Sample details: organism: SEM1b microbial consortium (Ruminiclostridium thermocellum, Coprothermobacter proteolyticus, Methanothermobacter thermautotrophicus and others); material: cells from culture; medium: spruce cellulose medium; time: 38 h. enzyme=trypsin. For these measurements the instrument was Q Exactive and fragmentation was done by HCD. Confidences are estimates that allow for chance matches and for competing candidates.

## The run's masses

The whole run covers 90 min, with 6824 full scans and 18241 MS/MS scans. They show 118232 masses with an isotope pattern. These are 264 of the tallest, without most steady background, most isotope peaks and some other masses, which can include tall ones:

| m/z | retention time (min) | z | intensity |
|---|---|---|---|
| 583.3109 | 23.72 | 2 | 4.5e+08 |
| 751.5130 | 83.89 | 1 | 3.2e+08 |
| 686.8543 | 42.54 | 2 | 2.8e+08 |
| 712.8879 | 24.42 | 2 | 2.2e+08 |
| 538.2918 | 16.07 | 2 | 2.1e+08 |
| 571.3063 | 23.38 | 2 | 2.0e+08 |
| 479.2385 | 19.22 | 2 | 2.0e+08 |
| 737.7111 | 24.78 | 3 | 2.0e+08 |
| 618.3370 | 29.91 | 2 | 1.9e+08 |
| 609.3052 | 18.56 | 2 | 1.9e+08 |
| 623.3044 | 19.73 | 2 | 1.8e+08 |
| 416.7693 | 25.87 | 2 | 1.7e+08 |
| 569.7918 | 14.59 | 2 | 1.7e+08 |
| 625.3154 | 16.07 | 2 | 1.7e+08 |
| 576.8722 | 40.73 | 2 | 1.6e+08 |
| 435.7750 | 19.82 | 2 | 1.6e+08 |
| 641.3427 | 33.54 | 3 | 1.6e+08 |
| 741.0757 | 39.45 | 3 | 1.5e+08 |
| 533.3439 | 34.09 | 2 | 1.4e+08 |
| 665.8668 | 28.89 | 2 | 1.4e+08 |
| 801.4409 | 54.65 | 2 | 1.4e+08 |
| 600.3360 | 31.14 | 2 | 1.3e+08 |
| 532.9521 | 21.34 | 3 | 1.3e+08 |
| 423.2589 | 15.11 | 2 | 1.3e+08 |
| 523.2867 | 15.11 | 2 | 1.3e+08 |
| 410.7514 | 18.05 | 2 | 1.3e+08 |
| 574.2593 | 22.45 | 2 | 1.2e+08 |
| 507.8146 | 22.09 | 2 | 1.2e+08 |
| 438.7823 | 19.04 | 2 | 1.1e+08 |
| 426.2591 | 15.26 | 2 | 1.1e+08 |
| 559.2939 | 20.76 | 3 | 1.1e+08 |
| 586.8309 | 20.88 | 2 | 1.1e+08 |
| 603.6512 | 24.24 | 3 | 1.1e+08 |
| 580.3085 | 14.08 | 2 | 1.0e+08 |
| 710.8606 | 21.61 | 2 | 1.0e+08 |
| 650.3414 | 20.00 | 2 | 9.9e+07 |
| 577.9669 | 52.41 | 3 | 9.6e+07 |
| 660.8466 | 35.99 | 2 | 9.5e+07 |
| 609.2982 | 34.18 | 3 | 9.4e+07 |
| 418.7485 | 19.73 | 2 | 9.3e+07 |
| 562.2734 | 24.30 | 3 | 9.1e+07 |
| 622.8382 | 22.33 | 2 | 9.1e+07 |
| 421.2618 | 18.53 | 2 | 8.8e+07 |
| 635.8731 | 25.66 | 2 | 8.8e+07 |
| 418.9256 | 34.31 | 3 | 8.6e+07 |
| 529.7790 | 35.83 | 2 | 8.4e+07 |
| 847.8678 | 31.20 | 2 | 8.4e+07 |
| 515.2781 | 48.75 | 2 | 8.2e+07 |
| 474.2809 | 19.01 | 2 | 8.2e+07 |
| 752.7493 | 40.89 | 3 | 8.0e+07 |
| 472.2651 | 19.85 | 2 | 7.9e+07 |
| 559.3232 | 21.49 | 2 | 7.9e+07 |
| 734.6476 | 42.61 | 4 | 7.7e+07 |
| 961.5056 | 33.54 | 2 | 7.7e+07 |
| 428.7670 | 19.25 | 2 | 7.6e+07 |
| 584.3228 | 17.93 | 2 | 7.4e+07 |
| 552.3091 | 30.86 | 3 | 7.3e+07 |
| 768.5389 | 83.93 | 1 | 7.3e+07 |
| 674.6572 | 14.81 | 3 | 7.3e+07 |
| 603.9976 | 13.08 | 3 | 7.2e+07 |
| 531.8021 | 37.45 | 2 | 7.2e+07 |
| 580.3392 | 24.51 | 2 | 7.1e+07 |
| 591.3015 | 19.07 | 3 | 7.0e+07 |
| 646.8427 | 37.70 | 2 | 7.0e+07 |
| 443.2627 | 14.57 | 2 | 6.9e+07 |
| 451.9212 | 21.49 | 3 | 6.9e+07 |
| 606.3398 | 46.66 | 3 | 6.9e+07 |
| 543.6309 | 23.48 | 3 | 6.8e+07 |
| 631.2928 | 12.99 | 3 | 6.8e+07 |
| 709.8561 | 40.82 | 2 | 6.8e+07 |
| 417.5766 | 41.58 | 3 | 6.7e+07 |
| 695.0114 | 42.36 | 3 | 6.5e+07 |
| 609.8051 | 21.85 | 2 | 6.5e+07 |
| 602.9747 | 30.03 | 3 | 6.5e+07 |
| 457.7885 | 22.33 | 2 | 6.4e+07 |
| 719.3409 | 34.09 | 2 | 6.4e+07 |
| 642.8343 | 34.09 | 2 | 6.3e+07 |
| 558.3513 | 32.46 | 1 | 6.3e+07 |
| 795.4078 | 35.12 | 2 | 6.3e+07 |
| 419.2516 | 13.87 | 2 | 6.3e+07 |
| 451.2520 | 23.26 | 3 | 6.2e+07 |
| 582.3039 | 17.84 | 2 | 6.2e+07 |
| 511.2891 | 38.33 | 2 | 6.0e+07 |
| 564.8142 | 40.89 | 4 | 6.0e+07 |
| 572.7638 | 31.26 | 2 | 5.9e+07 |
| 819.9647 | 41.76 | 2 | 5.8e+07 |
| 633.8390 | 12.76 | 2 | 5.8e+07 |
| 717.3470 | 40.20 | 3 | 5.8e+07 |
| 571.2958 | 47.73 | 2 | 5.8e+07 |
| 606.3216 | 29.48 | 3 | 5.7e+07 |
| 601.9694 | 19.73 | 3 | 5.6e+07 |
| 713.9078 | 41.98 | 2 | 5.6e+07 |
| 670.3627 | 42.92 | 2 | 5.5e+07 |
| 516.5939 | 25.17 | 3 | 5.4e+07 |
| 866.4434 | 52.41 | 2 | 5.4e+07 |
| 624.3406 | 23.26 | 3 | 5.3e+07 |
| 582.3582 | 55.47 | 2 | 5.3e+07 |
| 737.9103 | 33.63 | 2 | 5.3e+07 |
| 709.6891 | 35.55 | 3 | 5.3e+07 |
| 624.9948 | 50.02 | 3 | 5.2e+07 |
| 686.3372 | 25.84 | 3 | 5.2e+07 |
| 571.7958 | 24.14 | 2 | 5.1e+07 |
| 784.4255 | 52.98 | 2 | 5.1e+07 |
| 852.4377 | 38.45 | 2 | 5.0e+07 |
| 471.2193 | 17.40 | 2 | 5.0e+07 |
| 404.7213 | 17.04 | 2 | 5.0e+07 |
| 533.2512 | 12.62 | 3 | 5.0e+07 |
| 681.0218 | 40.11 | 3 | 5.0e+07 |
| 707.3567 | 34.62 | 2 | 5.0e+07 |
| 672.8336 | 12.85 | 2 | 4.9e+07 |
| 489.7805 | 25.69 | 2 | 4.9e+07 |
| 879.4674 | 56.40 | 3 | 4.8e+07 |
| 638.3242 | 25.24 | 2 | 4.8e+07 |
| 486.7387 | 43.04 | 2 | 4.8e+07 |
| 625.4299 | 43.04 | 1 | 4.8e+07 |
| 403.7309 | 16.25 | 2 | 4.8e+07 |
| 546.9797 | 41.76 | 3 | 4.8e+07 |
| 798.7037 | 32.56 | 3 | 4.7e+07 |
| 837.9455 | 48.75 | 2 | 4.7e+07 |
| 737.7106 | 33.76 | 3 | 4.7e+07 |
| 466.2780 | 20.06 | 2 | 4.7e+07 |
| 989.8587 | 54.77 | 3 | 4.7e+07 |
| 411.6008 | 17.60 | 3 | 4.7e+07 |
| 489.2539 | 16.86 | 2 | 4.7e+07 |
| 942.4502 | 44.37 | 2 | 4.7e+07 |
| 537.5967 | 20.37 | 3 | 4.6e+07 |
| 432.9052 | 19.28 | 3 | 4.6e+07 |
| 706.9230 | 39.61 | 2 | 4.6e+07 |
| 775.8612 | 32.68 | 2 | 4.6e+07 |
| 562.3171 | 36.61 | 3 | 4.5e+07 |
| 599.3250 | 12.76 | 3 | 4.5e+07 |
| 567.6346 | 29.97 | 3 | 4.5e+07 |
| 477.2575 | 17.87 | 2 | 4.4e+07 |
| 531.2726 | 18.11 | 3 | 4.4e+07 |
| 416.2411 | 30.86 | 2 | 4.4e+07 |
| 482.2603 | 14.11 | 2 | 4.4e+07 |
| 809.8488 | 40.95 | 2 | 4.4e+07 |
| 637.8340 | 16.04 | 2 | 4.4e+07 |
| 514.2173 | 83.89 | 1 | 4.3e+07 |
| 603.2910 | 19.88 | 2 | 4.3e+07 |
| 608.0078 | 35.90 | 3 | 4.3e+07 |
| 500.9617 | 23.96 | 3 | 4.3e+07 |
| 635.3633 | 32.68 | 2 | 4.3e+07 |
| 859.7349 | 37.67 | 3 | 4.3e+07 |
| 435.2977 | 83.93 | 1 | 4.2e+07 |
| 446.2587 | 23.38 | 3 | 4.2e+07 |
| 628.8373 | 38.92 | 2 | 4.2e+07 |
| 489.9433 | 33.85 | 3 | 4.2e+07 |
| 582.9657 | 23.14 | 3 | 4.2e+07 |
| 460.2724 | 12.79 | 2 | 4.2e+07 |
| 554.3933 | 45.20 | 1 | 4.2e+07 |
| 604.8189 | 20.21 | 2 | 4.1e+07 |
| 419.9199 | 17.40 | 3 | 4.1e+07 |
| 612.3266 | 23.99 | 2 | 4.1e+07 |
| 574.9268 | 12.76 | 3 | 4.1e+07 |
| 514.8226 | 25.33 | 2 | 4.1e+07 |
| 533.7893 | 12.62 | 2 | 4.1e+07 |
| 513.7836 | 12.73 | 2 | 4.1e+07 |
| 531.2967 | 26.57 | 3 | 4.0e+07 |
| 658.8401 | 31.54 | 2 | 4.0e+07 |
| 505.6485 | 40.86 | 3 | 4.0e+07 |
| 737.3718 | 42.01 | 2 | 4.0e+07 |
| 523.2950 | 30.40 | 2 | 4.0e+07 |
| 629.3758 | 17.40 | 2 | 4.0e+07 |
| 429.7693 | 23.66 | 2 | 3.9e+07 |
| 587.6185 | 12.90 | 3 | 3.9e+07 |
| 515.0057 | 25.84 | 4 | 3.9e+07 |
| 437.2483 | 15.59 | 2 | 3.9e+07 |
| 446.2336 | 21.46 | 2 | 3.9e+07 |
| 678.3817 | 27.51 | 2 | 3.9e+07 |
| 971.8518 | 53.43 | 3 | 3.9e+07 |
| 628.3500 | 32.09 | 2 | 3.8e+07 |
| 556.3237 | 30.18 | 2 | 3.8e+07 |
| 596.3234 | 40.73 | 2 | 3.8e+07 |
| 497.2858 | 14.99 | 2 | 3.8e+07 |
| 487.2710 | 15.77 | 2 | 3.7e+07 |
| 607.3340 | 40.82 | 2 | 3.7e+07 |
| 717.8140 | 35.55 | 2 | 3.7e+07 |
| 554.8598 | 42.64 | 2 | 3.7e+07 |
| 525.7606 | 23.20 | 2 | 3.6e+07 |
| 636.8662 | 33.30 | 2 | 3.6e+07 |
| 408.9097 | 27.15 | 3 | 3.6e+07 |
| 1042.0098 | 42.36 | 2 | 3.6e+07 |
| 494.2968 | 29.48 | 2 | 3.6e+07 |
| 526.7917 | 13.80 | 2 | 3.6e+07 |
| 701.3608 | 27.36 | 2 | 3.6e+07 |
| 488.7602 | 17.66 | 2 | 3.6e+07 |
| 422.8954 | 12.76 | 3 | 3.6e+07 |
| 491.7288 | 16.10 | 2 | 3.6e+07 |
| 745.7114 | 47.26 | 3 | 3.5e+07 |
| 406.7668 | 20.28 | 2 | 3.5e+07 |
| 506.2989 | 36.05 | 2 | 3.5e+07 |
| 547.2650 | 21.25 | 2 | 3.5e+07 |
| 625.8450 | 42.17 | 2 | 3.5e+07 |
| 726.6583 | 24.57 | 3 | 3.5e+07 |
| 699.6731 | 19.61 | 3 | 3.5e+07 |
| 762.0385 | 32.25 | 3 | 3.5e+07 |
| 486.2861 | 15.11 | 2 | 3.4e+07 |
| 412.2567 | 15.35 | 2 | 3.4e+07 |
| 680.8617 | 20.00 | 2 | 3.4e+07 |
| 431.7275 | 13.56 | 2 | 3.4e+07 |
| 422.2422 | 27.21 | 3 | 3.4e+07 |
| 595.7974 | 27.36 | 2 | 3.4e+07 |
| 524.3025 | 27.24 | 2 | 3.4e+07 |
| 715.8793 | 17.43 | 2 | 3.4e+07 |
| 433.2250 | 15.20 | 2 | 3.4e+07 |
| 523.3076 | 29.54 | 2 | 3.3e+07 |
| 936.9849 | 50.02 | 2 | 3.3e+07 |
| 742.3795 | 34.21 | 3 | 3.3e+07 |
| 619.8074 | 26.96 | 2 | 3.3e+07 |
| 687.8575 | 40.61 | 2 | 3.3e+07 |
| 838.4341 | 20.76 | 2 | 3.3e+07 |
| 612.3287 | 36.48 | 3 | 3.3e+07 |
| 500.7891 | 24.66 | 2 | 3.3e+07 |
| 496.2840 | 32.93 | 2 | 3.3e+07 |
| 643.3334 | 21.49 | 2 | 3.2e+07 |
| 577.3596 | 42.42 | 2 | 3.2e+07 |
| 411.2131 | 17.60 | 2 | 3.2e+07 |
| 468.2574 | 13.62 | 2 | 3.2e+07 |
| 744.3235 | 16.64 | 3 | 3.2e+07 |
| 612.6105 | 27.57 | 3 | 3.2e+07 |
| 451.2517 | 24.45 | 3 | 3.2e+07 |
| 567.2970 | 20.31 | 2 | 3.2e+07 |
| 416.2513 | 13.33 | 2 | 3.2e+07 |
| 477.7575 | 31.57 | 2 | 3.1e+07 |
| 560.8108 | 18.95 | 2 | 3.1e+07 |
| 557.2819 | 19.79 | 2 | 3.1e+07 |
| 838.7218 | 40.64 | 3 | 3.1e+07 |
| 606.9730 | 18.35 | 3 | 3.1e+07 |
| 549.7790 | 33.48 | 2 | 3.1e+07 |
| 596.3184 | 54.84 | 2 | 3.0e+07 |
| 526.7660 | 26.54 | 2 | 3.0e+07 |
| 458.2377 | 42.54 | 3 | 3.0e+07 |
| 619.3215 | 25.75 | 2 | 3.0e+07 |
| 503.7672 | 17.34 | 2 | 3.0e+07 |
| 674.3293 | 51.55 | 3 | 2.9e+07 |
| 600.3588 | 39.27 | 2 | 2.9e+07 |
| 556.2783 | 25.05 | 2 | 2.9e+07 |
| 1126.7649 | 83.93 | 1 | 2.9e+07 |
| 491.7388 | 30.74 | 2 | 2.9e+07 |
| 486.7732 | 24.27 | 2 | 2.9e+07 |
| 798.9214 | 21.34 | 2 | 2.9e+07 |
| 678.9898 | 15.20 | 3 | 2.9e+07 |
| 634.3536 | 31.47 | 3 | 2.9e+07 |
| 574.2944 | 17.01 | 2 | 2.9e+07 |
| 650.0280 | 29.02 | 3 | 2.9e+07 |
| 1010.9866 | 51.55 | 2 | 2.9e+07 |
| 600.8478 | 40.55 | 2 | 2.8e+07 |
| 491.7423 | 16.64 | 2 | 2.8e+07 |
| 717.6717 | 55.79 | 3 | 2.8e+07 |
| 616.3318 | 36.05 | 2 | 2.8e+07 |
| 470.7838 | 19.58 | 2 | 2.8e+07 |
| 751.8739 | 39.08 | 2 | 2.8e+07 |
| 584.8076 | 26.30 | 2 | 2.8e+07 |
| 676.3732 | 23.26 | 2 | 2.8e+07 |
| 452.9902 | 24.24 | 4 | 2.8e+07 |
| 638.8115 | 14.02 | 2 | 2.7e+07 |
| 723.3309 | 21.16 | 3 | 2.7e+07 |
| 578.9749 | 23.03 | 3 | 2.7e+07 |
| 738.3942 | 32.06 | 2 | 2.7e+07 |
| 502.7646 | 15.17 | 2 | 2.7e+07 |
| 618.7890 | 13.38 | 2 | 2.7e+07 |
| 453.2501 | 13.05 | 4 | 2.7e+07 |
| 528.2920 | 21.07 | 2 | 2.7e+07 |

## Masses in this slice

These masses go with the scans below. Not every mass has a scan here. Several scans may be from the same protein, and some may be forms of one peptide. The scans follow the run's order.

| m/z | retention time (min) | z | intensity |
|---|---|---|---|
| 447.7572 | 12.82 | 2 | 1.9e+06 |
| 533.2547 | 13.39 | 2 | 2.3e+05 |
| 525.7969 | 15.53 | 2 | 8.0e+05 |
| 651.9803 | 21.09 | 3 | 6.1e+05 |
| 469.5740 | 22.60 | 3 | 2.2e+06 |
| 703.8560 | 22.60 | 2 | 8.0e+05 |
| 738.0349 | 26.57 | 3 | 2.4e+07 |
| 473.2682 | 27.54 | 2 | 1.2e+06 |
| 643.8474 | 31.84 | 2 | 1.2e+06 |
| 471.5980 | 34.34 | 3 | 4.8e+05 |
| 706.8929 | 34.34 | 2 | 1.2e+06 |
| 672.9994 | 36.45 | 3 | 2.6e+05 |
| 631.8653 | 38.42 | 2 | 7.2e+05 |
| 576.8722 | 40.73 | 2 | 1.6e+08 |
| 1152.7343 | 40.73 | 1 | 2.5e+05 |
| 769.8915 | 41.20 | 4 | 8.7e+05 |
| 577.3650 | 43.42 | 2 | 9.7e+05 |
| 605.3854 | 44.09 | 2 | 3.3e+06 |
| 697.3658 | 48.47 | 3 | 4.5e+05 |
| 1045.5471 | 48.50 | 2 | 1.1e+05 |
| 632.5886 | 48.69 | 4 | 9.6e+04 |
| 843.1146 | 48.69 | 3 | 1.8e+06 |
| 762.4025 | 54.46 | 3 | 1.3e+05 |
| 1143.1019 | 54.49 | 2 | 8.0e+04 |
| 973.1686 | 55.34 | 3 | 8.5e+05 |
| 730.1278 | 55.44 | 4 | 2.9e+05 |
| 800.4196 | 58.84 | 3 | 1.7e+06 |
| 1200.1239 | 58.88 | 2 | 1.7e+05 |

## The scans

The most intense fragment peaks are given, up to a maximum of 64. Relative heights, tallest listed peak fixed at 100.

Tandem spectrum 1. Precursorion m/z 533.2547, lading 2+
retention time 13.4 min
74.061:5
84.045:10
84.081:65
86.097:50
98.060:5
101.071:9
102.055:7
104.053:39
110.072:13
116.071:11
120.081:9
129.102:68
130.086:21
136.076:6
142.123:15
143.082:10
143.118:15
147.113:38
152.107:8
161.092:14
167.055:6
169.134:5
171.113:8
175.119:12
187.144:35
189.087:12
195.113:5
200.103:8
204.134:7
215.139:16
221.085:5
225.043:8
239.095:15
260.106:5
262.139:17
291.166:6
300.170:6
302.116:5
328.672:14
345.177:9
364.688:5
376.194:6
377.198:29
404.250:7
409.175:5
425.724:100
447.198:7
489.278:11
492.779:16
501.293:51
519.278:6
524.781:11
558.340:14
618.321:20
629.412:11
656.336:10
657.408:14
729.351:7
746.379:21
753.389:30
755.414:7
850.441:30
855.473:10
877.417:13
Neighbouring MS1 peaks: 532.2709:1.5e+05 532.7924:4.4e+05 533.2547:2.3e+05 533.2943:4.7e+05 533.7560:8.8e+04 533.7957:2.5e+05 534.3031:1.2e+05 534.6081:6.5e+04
Interpretation: STMQELNSR
ID confidence: 95%
Ions assigned:
175.12	y1 +R
376.19	y3 +NS
489.28	y4 +L
618.32	y5 +E
746.38	y6 +Q
877.42	y7 +M
189.09	b2 +ST
729.35	y6-NH3
364.69	y6-H2O(2+)
302.12	b3-H2O
161.09	a2
74.06	T immonium
84.05	E-H2O immonium
86.10	L/I immonium
101.07	Q immonium
102.06	E immonium
104.05	M immonium

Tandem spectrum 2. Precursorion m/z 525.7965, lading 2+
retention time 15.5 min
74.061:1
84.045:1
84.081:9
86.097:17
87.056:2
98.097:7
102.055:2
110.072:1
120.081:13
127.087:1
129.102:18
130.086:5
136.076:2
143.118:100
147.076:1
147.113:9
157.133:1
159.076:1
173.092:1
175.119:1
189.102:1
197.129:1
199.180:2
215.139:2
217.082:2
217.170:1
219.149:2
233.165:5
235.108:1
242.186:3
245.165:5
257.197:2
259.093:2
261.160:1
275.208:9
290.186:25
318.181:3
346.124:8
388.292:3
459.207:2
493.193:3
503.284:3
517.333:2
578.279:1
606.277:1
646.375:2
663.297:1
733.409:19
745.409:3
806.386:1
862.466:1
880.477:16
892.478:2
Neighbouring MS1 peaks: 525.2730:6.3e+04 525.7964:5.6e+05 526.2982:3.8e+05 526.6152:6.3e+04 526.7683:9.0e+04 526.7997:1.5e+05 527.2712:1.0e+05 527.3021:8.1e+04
Interpretation: (cam)-LFSEEIKK
ID confidence: 85%
Runners-up: something unlisted 15%
Ions assigned:
147.11	y1 +K
275.21	y2 +K
388.29	y3 +I
517.33	y4 +E
646.38	y5 +E
733.41	y6 +S
880.48	y7 +F
318.18	b2 +(cam)-LF
663.30	b5 +SEE
129.10	y1-H2O
130.09	y1-NH3
257.20	y2-H2O
862.47	y7-H2O
143.12	a1
290.19	a2
217.08	int SE
235.11	int FS
242.19	int IK
259.09	int EE
346.12	int SEE
459.21	int SEEI
493.19	int FSEE
84.05	E-H2O immonium
84.08	K-NH3 immonium
86.10	L/I immonium
102.06	E immonium
120.08	F immonium

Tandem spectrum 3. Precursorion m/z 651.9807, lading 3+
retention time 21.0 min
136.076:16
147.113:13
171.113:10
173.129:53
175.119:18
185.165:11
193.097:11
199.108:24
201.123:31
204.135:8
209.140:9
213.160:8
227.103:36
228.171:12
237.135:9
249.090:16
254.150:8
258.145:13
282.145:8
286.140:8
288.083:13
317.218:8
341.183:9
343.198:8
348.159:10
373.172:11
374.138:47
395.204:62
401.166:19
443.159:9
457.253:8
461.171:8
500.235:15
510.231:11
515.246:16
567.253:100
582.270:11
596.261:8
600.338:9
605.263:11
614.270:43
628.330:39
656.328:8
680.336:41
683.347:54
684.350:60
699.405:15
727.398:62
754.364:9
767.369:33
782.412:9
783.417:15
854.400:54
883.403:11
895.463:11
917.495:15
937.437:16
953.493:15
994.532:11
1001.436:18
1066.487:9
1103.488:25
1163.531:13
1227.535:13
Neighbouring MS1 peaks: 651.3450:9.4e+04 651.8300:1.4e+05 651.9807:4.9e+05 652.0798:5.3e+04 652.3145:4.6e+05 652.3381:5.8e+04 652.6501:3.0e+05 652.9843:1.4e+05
Interpretation: unknown

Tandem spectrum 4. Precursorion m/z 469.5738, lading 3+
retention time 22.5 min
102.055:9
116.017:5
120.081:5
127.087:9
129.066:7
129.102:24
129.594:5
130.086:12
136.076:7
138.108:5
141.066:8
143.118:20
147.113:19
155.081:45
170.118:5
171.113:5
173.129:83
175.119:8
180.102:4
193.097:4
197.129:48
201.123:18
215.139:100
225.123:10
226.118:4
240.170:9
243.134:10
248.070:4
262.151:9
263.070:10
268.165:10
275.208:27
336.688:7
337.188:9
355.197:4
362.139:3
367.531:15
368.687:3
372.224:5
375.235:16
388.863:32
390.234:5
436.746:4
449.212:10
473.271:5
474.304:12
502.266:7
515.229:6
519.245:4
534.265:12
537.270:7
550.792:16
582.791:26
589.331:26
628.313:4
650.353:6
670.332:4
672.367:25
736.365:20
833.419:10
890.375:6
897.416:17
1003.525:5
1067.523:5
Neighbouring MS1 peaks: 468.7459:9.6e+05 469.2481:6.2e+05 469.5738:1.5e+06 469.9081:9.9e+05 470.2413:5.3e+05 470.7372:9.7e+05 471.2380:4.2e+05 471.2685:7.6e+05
Interpretation: ELPGIAC(cam)LM(diox)DKK
ID confidence: 90%
Ions assigned:
147.11	y1 +K
275.21	y2 +K
138.11	y2(2+)
390.23	y3 +D
897.42	y7
449.21	y7(2+)
1067.52	y9 +GI
534.27	y9(2+)
582.79	y10(2+) +P
388.86	y10(3+)
243.13	b2 +EL
129.10	y1-H2O
130.09	y1-NH3
129.59	y2-NH3(2+)
372.22	y3-H2O
225.12	b2-H2O
102.06	a1
215.14	a2
268.17	int LPG

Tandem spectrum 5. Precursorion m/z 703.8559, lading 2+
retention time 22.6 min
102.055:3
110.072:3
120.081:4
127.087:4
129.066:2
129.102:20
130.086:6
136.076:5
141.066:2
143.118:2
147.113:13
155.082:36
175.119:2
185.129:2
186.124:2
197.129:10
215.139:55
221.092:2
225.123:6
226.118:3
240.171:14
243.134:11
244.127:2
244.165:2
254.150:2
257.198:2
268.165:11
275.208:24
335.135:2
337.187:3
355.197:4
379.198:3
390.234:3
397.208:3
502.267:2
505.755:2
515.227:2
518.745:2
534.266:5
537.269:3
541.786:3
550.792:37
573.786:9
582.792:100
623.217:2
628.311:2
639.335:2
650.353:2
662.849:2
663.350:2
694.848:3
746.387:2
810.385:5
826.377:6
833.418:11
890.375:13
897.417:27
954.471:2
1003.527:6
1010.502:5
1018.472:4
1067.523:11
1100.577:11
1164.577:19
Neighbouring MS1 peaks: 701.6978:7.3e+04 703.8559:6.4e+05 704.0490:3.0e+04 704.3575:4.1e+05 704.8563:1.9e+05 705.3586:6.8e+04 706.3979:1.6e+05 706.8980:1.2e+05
Same neutral mass as scan 4, in a different charge state and at about the same time. Recurring here: scan 4's b2, y1, y2, y3, y7, y9, y9(2+) and y10(2+).
Interpretation: ELPGIAC(cam)LM(diox)DKK
ID confidence: 90%
Ions assigned:
147.11	y1 +K
275.21	y2 +K
390.23	y3 +D
826.38	y6 +C(cam)LM(diox)
897.42	y7 +A
1010.50	y8 +I
505.76	y8(2+)
1067.52	y9 +G
534.27	y9(2+)
1164.58	y10 +P
582.79	y10(2+)
639.34	y11(2+) +L
243.13	b2 +EL
397.21	b4 +PG
129.10	y1-H2O
130.09	y1-NH3
257.20	y2-H2O
573.79	y10-H2O(2+)
225.12	b2-H2O
379.20	b4-H2O
102.06	a1
215.14	a2
694.85	precursor-H2O(2+)
127.09	int PG-CO
155.08	int PG
185.13	int IA
244.13	int DK
268.17	int LPG

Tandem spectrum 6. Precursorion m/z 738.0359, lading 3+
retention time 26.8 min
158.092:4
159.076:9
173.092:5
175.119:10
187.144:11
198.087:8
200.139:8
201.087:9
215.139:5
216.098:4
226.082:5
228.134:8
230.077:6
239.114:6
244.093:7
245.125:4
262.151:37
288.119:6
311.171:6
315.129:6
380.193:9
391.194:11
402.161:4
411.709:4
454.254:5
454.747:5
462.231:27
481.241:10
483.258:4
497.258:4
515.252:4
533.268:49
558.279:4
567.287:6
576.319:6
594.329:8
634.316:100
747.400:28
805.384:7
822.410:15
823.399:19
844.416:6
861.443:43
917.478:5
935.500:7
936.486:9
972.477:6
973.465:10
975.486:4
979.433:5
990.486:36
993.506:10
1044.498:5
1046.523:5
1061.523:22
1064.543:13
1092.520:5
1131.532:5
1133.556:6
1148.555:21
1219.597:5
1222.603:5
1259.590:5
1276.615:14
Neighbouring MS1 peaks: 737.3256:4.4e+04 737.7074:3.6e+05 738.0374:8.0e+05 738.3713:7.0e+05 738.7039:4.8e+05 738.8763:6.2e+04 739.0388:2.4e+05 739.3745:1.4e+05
Interpretation: no reliable match

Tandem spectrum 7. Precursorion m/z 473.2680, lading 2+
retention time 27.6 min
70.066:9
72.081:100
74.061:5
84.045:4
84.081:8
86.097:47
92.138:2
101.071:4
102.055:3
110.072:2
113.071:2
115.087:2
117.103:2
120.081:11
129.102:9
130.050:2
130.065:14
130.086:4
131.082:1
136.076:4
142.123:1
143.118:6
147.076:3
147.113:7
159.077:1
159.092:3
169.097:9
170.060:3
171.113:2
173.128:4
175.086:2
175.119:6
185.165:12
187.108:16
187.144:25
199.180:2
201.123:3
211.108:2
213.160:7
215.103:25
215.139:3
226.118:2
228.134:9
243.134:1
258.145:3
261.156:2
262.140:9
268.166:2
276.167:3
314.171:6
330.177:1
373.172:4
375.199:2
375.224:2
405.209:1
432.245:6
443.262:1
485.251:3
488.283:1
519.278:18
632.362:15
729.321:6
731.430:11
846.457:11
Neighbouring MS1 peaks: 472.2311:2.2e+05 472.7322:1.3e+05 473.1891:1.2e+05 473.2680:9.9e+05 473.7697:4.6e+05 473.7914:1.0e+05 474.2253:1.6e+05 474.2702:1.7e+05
Interpretation: VDVLSGLDK
ID confidence: 99%
Ions assigned:
147.11	y1 +K
262.14	y2 +D
375.22	y3 +L
432.25	y4 +G
519.28	y5 +S
632.36	y6 +L
731.43	y7 +V
846.46	y8 +D
215.10	b2 +VD
314.17	b3 +V
129.10	y1-H2O
130.09	y1-NH3
187.11	a2
143.12	int GL-CO
171.11	int GL
173.13	int LS-CO
185.17	int VL-CO
201.12	int LS
213.16	int VL
258.15	int LSG
373.17	int SGLD
72.08	V immonium
84.08	K-NH3 immonium
86.10	L/I immonium

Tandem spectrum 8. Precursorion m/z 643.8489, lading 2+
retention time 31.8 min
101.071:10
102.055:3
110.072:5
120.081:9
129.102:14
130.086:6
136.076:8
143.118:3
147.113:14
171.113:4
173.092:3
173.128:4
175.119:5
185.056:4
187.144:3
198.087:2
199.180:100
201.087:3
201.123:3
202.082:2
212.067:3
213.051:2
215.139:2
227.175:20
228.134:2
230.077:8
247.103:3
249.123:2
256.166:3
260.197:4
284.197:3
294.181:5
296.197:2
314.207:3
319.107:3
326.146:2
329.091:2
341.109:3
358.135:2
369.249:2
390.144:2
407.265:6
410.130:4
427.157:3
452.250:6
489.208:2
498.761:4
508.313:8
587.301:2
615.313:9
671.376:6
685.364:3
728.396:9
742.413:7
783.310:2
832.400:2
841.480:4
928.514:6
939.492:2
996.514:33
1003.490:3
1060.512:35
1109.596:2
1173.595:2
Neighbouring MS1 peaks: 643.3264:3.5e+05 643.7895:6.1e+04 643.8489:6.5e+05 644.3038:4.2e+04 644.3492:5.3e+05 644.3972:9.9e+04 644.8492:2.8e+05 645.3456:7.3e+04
Interpretation: LIGGGM(ox)AYTFLK
ID confidence: 50%
Runners-up: IIGGGM(ox)AYTFLK 50%
The I/L forms fit the peaks equally well.
Ions assigned (first sequence):
147.11	y1 +K
260.20	y2 +L
407.27	y3 +F
508.31	y4 +T
671.38	y5 +Y
742.41	y6 +A
1003.49	y9 +GGM(ox)
1060.51	y10 +G
1173.60	y11 +I
587.30	y11(2+)
227.18	b2 +LI
284.20	b3 +G
129.10	y1-H2O
130.09	y1-NH3
939.49	y9-CH4SO
996.51	y10-CH4SO
1109.60	y11-CH4SO
199.18	a2
143.12	int IG-CO
171.11	int IG
228.13	int IGG
249.12	int TF
319.11	int GGGM(ox)
120.08	F immonium
136.08	Y immonium

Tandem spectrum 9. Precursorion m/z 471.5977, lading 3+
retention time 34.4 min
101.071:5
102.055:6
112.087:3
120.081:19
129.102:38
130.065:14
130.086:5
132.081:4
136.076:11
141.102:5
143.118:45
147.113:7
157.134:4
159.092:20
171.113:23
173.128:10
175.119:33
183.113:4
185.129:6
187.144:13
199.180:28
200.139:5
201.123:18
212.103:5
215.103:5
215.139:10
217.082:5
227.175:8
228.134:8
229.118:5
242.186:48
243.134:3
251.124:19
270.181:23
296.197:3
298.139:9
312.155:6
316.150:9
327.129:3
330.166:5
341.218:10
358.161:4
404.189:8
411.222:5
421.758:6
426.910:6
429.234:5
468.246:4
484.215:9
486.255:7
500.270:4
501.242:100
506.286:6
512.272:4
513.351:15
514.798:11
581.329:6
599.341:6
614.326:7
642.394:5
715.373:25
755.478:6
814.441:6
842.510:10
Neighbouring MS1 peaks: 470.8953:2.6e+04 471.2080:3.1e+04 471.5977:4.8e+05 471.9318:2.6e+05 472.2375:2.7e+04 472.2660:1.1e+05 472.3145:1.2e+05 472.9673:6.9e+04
Interpretation: AVVDTLVTIPNDR
ID confidence: 99%
Ions assigned:
175.12	y1 +R
404.19	y3 +ND
501.24	y4 +P
251.12	y4(2+)
614.33	y5 +I
715.37	y6 +T
814.44	y7 +V
171.11	b2 +AV
270.18	b3 +V
486.26	b5 +DT
599.34	b6 +L
484.22	y4-NH3
468.25	b5-H2O
581.33	b6-H2O
143.12	a2
242.19	a3
173.13	int VT-CO
183.11	int VT-H2O
187.14	int TL-CO
201.12	int VT
212.10	int PN
215.10	int VD
215.14	int TL
217.08	int DT
298.14	int VDT-H2O
312.16	int DTL-H2O
316.15	int VDT
327.13	int PND
330.17	int DTL
429.23	int VDTL
112.09	R-NH3 immonium

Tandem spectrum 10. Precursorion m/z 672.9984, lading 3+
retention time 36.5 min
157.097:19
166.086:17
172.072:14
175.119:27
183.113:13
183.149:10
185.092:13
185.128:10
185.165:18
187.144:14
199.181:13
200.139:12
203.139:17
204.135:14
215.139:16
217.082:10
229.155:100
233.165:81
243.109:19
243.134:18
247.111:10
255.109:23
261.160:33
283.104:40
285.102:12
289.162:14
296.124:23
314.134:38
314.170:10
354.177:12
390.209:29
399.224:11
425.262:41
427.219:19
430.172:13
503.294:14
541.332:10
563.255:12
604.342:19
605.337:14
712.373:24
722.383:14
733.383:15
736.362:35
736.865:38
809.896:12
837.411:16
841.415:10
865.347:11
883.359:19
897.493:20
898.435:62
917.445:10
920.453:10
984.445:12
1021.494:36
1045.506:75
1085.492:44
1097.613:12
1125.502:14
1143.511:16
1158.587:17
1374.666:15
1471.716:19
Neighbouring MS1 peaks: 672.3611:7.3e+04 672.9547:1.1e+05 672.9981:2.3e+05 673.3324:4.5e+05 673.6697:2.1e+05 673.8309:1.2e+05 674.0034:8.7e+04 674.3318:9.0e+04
Interpretation: VGNGAFPSE(me)VFGETADHIR
ID confidence: 65%
Runners-up: something unlisted 35%
Ions assigned:
175.12	y1 +R
425.26	y3 +HI
712.37	y6 +TAD
841.42	y7 +E
898.44	y8 +G
1045.51	y9 +F
1374.67	y12 +SE(me)V
1471.72	y13 +P
736.36	y13(2+)
809.90	y14(2+) +F
157.10	b2 +VG
243.11	int NGA
427.22	int PSE(me)V
736.87	y13(2+) 13C

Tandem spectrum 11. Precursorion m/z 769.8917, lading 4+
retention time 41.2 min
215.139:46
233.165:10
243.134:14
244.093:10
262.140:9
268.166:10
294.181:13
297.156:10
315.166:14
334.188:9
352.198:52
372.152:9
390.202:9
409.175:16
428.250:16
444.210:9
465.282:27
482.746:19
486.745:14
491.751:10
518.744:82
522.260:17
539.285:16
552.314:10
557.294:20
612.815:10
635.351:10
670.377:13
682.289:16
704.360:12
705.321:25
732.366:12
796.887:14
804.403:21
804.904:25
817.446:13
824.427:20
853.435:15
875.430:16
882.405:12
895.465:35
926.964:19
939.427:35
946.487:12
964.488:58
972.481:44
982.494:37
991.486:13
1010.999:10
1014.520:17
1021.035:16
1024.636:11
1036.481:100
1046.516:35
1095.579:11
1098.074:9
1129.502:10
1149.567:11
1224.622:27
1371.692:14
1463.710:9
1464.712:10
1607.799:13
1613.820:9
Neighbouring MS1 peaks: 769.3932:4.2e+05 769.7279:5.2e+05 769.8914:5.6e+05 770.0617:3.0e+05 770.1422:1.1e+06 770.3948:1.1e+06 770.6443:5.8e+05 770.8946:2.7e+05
Interpretation: ITHISTGGGASLEFLEGKELPGIAC(cam)LM(diox)DK
ID confidence: 85%
Runners-up: something unlisted 15%
Ions assigned:
262.14	y2 +DK
882.41	y7
939.43	y8 +G
1036.48	y9 +P
518.74	y9(2+)
1149.57	y10 +L
732.37	y13(2+) +GKE
796.89	y14(2+) +E
853.44	y15(2+) +L
926.96	y16(2+) +F
991.49	y17(2+) +E
215.14	b2 +IT
352.20	b3 +H
465.28	b4 +I
552.31	b5 +S
824.43	b9
895.47	b10 +A
982.49	b11 +S
491.75	b11(2+)
1095.58	b12 +L
1224.62	b13 +E
612.82	b13(2+)
1371.69	b14 +F
1613.82	b16 +LE
964.49	b19(2+) +GKE
1021.04	b20(2+) +L
1098.07	b22(2+) +PG
334.19	b3-H2O
635.35	b6-H2O
482.75	b11-H2O(2+)
539.29	b12-H2O(2+)
243.13	int LE
268.17	int LPG
297.16	int EGK-H2O
315.17	int EGK
390.20	int LEF
428.25	int LEGK
444.21	int EGKE

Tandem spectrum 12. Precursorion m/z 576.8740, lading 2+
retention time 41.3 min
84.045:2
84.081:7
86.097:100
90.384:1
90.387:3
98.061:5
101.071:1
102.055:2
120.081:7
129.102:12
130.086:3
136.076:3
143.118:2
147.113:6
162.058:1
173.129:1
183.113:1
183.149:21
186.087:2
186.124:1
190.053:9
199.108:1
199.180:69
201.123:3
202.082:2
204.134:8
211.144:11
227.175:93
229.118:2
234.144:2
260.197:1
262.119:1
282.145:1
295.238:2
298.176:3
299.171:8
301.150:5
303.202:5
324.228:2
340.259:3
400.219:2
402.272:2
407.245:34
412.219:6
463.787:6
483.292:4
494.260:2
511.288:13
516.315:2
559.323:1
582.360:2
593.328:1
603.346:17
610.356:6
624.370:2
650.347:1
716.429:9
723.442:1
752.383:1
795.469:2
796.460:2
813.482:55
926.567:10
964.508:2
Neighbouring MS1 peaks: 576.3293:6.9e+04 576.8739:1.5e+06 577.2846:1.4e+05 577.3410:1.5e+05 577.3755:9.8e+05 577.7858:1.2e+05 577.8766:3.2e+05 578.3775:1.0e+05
Interpretation: LLLPISNVVGK
ID confidence: 99%
Ions assigned:
147.11	y1 +K
204.13	y2 +G
303.20	y3 +V
402.27	y4 +V
516.32	y5 +N
603.35	y6 +S
716.43	y7 +I
813.48	y8 +P
407.25	y8(2+)
926.57	y9 +L
463.79	y9(2+)
227.18	b2 +LL
340.26	b3 +L
129.10	y1-H2O
130.09	y1-NH3
186.12	y2-H2O
795.47	y8-H2O
796.46	y8-NH3
199.18	a2
173.13	int IS-CO
183.11	int IS-H2O
183.15	int LP-CO
201.12	int IS
202.08	int SN
211.14	int LP
298.18	int PIS
301.15	int SNV
324.23	int LLP
400.22	int SNVV
412.22	int PISN
511.29	int PISNV
610.36	int PISNVV
84.08	K-NH3 immonium
86.10	L/I immonium

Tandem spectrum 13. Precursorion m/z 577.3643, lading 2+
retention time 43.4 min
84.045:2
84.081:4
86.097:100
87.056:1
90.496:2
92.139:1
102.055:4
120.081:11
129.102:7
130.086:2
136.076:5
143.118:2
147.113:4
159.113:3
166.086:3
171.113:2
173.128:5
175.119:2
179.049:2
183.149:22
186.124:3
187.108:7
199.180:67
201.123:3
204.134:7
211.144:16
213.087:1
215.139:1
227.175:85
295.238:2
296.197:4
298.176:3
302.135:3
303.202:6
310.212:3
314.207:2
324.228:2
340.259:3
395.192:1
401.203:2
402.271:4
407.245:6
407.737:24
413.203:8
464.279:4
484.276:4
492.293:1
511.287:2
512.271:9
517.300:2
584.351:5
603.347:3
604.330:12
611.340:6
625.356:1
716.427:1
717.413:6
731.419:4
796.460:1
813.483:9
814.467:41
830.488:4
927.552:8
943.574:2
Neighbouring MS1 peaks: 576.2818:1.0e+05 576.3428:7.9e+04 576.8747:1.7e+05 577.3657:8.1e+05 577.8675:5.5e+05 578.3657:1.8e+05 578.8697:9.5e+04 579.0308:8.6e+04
Relative to scan 12, this peptide measures about 0.98 Da heavier. The peaks in common include scan 12's b2, b3, y1, y2, y3 and y4. Moved by the same mass, divided by the ion's charge: scan 12's y5 to 517.30, y6 to 604.33, y7 to 717.41, y8 to 814.47, y8(2+) to 407.74.
Interpretation: LLLPISN(deam)VVGK
ID confidence: 99%
Ions assigned:
147.11	y1 +K
204.13	y2 +G
303.20	y3 +V
402.27	y4 +V
517.30	y5 +N(deam)
604.33	y6 +S
717.41	y7 +I
814.47	y8 +P
407.74	y8(2+)
927.55	y9 +L
464.28	y9(2+)
227.18	b2 +LL
340.26	b3 +L
129.10	y1-H2O
130.09	y1-NH3
186.12	y2-H2O
187.11	y2-NH3
796.46	y8-H2O
199.18	a2
173.13	int IS-CO
183.15	int LP-CO
201.12	int IS
211.14	int LP
298.18	int PIS
302.14	int SN(deam)V
324.23	int LLP
401.20	int SN(deam)VV
413.20	int PISN(deam)
512.27	int PISN(deam)V
611.34	int PISN(deam)VV
84.08	K-NH3 immonium
86.10	L/I immonium

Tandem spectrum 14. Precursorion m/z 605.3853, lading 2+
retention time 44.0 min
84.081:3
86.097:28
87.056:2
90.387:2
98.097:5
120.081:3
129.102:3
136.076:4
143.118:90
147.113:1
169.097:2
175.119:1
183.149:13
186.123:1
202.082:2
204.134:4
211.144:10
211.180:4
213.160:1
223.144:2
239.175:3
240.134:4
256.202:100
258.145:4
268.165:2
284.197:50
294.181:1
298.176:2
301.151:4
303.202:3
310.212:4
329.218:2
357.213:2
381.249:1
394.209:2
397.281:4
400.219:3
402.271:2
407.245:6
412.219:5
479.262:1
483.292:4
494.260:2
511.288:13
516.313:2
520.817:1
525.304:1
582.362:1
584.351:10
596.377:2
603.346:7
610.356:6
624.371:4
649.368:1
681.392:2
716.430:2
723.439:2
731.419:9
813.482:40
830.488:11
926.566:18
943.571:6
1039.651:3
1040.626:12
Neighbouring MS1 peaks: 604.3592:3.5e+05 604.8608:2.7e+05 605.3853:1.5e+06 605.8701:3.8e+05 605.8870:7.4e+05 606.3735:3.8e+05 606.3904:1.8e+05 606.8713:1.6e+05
Compared with scan 12, the neutral mass is about 57.02 Da heavier. Shared peaks include scan 12's y3, y4, y5, y6, y7, y8, y8(2+) and y9. Moved by the same mass: that scan's b2 to 284.20, b3 to 397.28.
Interpretation: (cam)-LLLPISNVVGK
ID confidence: 85%
Runners-up: something unlisted 15%
Ions assigned:
147.11	y1 +K
204.13	y2 +G
303.20	y3 +V
402.27	y4 +V
516.31	y5 +N
603.35	y6 +S
716.43	y7 +I
813.48	y8 +P
407.25	y8(2+)
926.57	y9 +L
1039.65	y10 +L
284.20	b2 +(cam)-LL
397.28	b3 +L
129.10	y1-H2O
186.12	y2-H2O
143.12	a1
256.20	a2
596.38	precursor-H2O(2+)
183.15	int LP-CO
202.08	int SN
211.14	int LP
298.18	int PIS
301.15	int SNV
400.22	int SNVV
412.22	int PISN
511.29	int PISNV
610.36	int PISNVV
84.08	K-NH3 immonium
86.10	L/I immonium
87.06	N immonium

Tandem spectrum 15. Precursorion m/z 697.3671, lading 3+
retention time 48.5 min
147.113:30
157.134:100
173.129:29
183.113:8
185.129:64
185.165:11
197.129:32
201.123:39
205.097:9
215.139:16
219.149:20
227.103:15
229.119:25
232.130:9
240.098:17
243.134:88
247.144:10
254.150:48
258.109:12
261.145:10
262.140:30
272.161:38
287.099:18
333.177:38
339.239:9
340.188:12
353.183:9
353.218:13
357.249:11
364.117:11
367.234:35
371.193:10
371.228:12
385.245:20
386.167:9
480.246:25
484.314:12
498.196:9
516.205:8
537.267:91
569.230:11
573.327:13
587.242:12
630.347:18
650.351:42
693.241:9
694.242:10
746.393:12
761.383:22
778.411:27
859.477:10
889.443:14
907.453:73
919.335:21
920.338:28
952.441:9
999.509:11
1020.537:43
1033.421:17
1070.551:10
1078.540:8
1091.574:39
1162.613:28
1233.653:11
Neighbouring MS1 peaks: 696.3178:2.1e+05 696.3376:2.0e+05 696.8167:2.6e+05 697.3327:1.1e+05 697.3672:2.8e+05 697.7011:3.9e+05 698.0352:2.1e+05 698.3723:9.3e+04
Interpretation: AISIVGGGDSAAAIEQLGFADK
ID confidence: 99%
Ions assigned:
147.11	y1 +K
262.14	y2 +D
333.18	y3 +A
480.25	y4 +F
537.27	y5 +G
650.35	y6 +L
778.41	y7 +Q
907.45	y8 +E
1020.54	y9 +I
1091.57	y10 +A
1162.61	y11 +A
1233.65	y12 +A
185.13	b2 +AI
272.16	b3 +S
385.25	b4 +I
484.31	b5 +V
999.51	b12
1070.55	b13 +A
761.38	y7-NH3
889.44	y8-H2O
254.15	b3-H2O
367.23	b4-H2O
157.13	a2
357.25	a4
173.13	int IS-CO
183.11	int IS-H2O
201.12	int IS
205.10	int GF
215.14	int IE-CO
240.10	int EQ-H2O
243.13	int IE
258.11	int EQ
287.10	int GGGD
353.18	int IEQ-H2O
371.19	int IEQ

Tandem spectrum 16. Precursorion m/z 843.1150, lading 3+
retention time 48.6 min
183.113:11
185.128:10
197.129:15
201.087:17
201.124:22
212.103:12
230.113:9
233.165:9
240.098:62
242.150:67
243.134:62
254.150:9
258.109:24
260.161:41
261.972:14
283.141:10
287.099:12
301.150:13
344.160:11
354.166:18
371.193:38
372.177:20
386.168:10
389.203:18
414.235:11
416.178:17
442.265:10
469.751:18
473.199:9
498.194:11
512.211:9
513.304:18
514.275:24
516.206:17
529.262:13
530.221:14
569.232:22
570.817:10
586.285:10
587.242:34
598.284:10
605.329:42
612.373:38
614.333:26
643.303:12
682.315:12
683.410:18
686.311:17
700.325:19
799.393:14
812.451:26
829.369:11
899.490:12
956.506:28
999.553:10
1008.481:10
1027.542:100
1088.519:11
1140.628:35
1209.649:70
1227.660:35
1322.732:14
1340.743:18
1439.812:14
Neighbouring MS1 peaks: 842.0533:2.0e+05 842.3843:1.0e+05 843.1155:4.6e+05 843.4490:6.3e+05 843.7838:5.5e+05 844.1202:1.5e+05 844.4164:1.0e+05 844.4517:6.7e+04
Interpretation: KIAEAVAESGAISIVGGGDSAAAIEQL
ID confidence: 99%
Ions assigned:
260.16	y2 +QL
389.20	y3 +E
1088.52	y12
442.27	b4
513.30	b5 +A
612.37	b6 +V
683.41	b7 +A
812.45	b8 +E
899.49	b9 +S
956.51	b10 +G
1027.54	b11 +A
514.28	b11(2+)
1140.63	b12 +I
570.82	b12(2+)
1227.66	b13 +S
614.33	b13(2+)
1340.74	b14 +I
1439.81	b15 +V
242.15	y2-H2O
243.13	y2-NH3
371.19	y3-H2O
372.18	y3-NH3
469.75	b10-H2O(2+)
1209.65	b13-H2O
605.33	b13-H2O(2+)
1322.73	b14-H2O
999.55	a11
183.11	int IS-H2O
185.13	int IA
201.09	int AE
201.12	int IS
212.10	int SAA-H2O
230.11	int SAA
240.10	int EQ-H2O
258.11	int EQ
287.10	int GGGD
301.15	int SAAA

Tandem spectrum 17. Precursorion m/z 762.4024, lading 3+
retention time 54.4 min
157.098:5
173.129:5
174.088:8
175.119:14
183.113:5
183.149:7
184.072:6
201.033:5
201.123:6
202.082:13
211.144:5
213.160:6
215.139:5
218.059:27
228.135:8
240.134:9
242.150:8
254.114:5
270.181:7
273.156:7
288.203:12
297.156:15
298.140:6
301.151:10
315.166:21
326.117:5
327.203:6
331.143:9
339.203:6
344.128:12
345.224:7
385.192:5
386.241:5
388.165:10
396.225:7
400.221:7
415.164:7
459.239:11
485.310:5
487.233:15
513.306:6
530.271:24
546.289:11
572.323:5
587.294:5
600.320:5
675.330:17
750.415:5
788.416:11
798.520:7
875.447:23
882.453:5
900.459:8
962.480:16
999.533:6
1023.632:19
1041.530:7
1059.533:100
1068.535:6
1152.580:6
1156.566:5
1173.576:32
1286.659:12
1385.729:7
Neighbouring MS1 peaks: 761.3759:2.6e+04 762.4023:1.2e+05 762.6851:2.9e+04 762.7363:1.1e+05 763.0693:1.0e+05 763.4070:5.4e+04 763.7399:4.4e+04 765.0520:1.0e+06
Interpretation: GC(cam)LGVIGSGVVLNPSSLEEELR
ID confidence: 99%
Ions assigned:
175.12	y1 +R
288.20	y2 +L
546.29	y4 +EE
675.33	y5 +E
788.42	y6 +L
875.45	y7 +S
962.48	y8 +S
1059.53	y9 +P
530.27	y9(2+)
1173.58	y10 +N
587.29	y10(2+)
1286.66	y11 +L
1385.73	y12 +V
218.06	b2 +GC(cam)
331.14	b3 +L
388.17	b4 +G
487.23	b5 +V
600.32	b6 +I
900.46	b10
999.53	b11 +V
400.22	y3-NH3
1041.53	y9-H2O
882.45	b10-H2O
459.24	a5
572.32	a6
157.10	int GV
173.13	int SL-CO
183.11	int SL-H2O
184.07	int GSG-H2O
201.12	int SL
202.08	int GSG
213.16	int VI
228.14	int LN
270.18	int LGV
301.15	int GSGV
315.17	int IGSG
327.20	int VLN

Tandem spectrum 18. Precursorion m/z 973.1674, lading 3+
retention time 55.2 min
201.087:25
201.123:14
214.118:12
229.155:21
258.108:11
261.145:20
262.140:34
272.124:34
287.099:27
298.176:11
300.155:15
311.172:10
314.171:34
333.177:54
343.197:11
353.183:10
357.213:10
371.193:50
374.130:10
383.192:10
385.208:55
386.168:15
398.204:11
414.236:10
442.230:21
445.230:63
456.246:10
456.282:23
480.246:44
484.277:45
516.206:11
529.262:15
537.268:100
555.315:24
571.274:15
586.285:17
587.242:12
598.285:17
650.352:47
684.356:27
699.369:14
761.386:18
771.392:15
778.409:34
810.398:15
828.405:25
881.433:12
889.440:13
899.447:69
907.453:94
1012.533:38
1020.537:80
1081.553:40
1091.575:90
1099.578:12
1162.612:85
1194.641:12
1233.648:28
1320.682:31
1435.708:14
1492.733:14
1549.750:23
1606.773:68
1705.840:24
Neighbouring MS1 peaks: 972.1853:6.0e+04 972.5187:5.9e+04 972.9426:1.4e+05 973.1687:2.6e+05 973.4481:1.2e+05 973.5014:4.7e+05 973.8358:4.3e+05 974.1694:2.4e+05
Compared with scan 15, the neutral mass is about 827.40 Da heavier. Shared peaks include scan 15's y5, y6, y7, y8, y9, y10, y11 and y12. Moved by the same mass: scan 15's b2 to 1012.53 (b11 here).
Interpretation: IAEAVAESGAISIVGGGDSAAAIEQLGFADK
ID confidence: 99%
Ions assigned:
262.14	y2 +DK
333.18	y3 +A
480.25	y4 +F
537.27	y5 +G
650.35	y6 +L
778.41	y7 +Q
907.45	y8 +E
1020.54	y9 +I
1091.58	y10 +A
1162.61	y11 +A
1233.65	y12 +A
1320.68	y13 +S
1435.71	y14 +D
1492.73	y15 +G
1549.75	y16 +G
1606.77	y17 +G
1705.84	y18 +V
314.17	b3 +IAE
385.21	b4 +A
484.28	b5 +V
555.32	b6 +A
684.36	b7 +E
771.39	b8 +S
828.41	b9 +G
899.45	b10 +A
1012.53	b11 +I
761.39	y7-NH3
889.44	y8-H2O
445.23	y8-H2O(2+)
810.40	b9-H2O
881.43	b10-H2O
1081.55	b12-H2O
1194.64	b13-H2O
357.21	a4
456.28	a5
201.09	int AE
201.12	int IS
214.12	int VGG
258.11	int EQ
272.12	int AEA
287.10	int GGGD
300.16	int EAV
353.18	int IEQ-H2O
371.19	int IEQ
442.23	int AIEQ

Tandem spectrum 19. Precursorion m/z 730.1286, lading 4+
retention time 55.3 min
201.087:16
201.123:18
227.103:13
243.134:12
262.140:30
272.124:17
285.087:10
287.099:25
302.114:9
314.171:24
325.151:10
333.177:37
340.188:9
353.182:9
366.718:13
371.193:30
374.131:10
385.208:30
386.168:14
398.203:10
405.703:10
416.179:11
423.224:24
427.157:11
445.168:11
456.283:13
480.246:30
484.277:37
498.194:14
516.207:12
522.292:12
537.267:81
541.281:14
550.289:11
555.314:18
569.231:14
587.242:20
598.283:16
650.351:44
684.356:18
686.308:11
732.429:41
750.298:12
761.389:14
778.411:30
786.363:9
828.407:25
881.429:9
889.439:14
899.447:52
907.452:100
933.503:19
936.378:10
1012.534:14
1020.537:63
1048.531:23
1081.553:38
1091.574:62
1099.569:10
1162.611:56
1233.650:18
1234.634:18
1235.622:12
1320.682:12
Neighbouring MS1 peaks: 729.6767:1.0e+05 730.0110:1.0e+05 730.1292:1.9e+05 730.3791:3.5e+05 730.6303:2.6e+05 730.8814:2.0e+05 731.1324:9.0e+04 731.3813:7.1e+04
Same neutral mass as scan 18, in a different charge state and at about the same time. Shared peaks include that scan's y6, y7, y8, y9, y10, y11, y12 and y13.
Interpretation: IAEAVAESGAISIVGGGDSAAAIEQLGFADK
ID confidence: 99%
Ions assigned:
262.14	y2 +DK
333.18	y3 +A
480.25	y4 +F
537.27	y5 +G
650.35	y6 +L
778.41	y7 +Q
907.45	y8 +E
1020.54	y9 +I
1091.57	y10 +A
1162.61	y11 +A
1233.65	y12 +A
1320.68	y13 +S
314.17	b3 +IAE
385.21	b4 +A
484.28	b5 +V
555.31	b6 +A
684.36	b7 +E
828.41	b9 +SG
899.45	b10 +A
1012.53	b11 +I
1099.57	b12 +S
761.39	y7-NH3
889.44	y8-H2O
881.43	b10-H2O
1081.55	b12-H2O
456.28	a5
201.09	int AE
201.12	int IS
243.13	int IE
272.12	int AEA
287.10	int GGGD
353.18	int IEQ-H2O
371.19	int IEQ

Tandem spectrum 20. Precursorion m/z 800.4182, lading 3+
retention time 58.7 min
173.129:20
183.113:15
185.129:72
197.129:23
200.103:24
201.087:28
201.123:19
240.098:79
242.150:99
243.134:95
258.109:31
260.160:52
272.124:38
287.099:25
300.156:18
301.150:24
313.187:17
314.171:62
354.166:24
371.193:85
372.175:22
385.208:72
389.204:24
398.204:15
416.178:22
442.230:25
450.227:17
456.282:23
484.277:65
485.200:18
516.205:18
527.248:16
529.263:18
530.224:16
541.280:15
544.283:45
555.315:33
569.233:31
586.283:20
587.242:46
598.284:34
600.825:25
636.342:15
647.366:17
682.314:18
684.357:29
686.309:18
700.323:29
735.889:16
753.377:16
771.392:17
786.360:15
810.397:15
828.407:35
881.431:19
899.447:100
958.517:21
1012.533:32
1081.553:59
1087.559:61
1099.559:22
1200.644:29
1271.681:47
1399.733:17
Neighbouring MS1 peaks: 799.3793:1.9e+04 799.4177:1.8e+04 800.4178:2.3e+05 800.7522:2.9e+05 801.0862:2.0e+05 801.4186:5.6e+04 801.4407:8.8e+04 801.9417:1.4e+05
Against scan 16, this peptide measures about 128.09 Da lighter. Recurring here: that scan's y2 and y3. Moved by the same mass: scan 16's b4 to 314.17 (b3 here), b5 to 385.21 (b4 here), b6 to 484.28 (b5 here), b7 to 555.32 (b6 here), b8 to 684.36 (b7 here).
Interpretation: IAEAVAESGAISIVGGGDSAAAIEQL
ID confidence: 99%
Ions assigned:
260.16	y2 +QL
389.20	y3 +E
185.13	b2 +IA
314.17	b3 +E
385.21	b4 +A
484.28	b5 +V
555.32	b6 +A
684.36	b7 +E
771.39	b8 +S
828.41	b9 +G
899.45	b10 +A
1012.53	b11 +I
1099.56	b12 +S
242.15	y2-H2O
243.13	y2-NH3
371.19	y3-H2O
372.18	y3-NH3
753.38	b8-H2O
810.40	b9-H2O
881.43	b10-H2O
1081.55	b12-H2O
456.28	a5
173.13	int IS-CO
183.11	int IS-H2O
201.09	int AE
201.12	int IS
240.10	int EQ-H2O
258.11	int EQ
272.12	int AEA
287.10	int GGGD
300.16	int EAV
301.15	int SAAA
442.23	int AIEQ

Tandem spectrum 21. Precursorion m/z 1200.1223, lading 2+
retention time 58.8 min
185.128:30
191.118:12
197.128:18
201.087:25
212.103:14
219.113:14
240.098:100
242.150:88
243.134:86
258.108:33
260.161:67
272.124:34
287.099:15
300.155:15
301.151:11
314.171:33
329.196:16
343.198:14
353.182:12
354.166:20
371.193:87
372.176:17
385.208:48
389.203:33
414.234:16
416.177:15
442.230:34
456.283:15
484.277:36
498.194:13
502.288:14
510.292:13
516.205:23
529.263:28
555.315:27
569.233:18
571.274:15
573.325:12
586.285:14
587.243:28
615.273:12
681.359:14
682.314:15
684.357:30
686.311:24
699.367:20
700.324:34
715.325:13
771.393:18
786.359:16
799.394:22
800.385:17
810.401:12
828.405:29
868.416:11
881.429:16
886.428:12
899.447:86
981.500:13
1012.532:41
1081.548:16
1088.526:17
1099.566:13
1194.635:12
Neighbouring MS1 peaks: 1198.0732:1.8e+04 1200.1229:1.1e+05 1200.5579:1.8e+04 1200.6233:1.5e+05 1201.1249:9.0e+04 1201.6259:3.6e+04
Same neutral mass as scan 20, in a different charge state and at about the same time. The peaks in common include scan 20's b7, b8, b9, b10, b11, b12, y2 and y3.
Interpretation: IAEAVAESGAISIVGGGDSAAAIEQL
ID confidence: 99%
Ions assigned:
260.16	y2 +QL
389.20	y3 +E
502.29	y4 +I
573.33	y5 +A
1088.53	y12
185.13	b2 +IA
314.17	b3 +E
385.21	b4 +A
484.28	b5 +V
555.32	b6 +A
684.36	b7 +E
771.39	b8 +S
828.41	b9 +G
899.45	b10 +A
1012.53	b11 +I
1099.57	b12 +S
242.15	y2-H2O
243.13	y2-NH3
371.19	y3-H2O
372.18	y3-NH3
810.40	b9-H2O
881.43	b10-H2O
1081.55	b12-H2O
1194.64	b13-H2O
456.28	a5
201.09	int AE
240.10	int EQ-H2O
258.11	int EQ
272.12	int AEA
287.10	int GGGD
300.16	int EAV
301.15	int SAAA
442.23	int AIEQ

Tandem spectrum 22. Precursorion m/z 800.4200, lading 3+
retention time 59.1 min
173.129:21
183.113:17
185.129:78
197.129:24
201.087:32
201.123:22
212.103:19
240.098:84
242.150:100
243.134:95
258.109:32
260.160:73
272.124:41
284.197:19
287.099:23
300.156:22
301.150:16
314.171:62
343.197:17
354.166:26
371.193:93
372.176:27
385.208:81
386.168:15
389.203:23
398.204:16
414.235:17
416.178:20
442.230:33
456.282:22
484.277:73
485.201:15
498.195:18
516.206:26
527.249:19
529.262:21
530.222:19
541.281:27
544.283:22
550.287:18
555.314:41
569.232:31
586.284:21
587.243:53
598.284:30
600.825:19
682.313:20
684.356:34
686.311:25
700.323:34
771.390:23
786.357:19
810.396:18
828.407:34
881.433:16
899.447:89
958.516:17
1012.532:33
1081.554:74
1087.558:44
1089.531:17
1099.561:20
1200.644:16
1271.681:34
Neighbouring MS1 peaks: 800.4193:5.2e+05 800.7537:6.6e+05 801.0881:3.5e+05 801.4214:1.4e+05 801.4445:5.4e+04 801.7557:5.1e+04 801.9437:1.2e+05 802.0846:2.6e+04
Same precursor as scan 20 and at about the same time. The peaks in common include scan 20's b7, b8, b9, b10, b11, b12, y2 and y3.
Interpretation: IAEAVAESGAISIVGGGDSAAAIEQL
ID confidence: 99%
Ions assigned:
260.16	y2 +QL
389.20	y3 +E
185.13	b2 +IA
314.17	b3 +E
385.21	b4 +A
484.28	b5 +V
555.31	b6 +A
684.36	b7 +E
771.39	b8 +S
828.41	b9 +G
899.45	b10 +A
1012.53	b11 +I
1099.56	b12 +S
242.15	y2-H2O
243.13	y2-NH3
371.19	y3-H2O
372.18	y3-NH3
810.40	b9-H2O
881.43	b10-H2O
1081.55	b12-H2O
456.28	a5
173.13	int IS-CO
183.11	int IS-H2O
201.09	int AE
201.12	int IS
240.10	int EQ-H2O
258.11	int EQ
272.12	int AEA
287.10	int GGGD
300.16	int EAV
301.15	int SAAA
442.23	int AIEQ

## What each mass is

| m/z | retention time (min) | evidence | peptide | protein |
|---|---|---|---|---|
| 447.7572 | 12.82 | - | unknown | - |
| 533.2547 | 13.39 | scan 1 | STMQELNSR | KRT9 of Homo sapiens (or a close relative), a contaminant |
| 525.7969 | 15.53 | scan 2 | (cam)-LFSEEIKK | pgk |
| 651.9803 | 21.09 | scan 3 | unknown | - |
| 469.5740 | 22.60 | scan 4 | ELPGIAC(cam)LM(diox)DKK | pgk |
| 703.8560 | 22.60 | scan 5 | ELPGIAC(cam)LM(diox)DKK | pgk |
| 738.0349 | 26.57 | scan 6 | unknown | - |
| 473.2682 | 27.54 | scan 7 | VDVLSGLDK | purA |
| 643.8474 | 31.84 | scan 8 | LIGGGM(ox)AYTFLK (I or L uncertain) | pgk |
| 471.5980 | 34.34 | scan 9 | AVVDTLVTIPNDR | ftsZ |
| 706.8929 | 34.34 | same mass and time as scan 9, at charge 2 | AVVDTLVTIPNDR | ftsZ |
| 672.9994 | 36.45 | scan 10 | VGNGAFPSE(me)VFGETADHIR (uncertain) | purA, if the peptide is right |
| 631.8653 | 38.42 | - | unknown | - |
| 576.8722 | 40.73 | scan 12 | LLLPISNVVGK | pgk |
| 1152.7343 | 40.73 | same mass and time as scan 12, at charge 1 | LLLPISNVVGK | pgk |
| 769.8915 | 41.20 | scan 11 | ITHISTGGGASLEFLEGKELPGIAC(cam)LM(diox)DK | pgk |
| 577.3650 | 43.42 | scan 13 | LLLPISN(deam)VVGK | pgk |
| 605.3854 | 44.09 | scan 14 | (cam)-LLLPISNVVGK | pgk |
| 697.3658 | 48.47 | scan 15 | AISIVGGGDSAAAIEQLGFADK | pgk |
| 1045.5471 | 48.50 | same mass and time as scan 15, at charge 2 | AISIVGGGDSAAAIEQLGFADK | pgk |
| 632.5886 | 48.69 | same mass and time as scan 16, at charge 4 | KIAEAVAESGAISIVGGGDSAAAIEQL | pgk |
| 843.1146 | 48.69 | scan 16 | KIAEAVAESGAISIVGGGDSAAAIEQL | pgk |
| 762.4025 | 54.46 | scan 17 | GC(cam)LGVIGSGVVLNPSSLEEELR | purA |
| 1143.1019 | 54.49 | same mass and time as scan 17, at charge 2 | GC(cam)LGVIGSGVVLNPSSLEEELR | purA |
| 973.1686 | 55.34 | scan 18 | IAEAVAESGAISIVGGGDSAAAIEQLGFADK | pgk |
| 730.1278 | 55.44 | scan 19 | IAEAVAESGAISIVGGGDSAAAIEQLGFADK | pgk |
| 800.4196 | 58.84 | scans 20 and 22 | IAEAVAESGAISIVGGGDSAAAIEQL | pgk |
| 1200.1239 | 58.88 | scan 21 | IAEAVAESGAISIVGGGDSAAAIEQL | pgk |

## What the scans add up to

- Scans 2, 4, 5, 8, 11, 12, 13, 14, 15, 16, 18, 19, 20, 21 and 22: 9 peptides of Phosphoglycerate kinase (pgk, L7VTZ3, Thermoclostridium stercorarium). These scans cover residues 220-231, 264-274, 306-313 and 337-398 of its 400 residues.
- Scans 7 and 17: 2 peptides of Adenylosuccinate synthetase (purA, B5Y8A7, Coprothermobacter proteolyticus). These scans cover residues 64-85 and 316-324 of its 406 residues. Scan 10 may belong here too.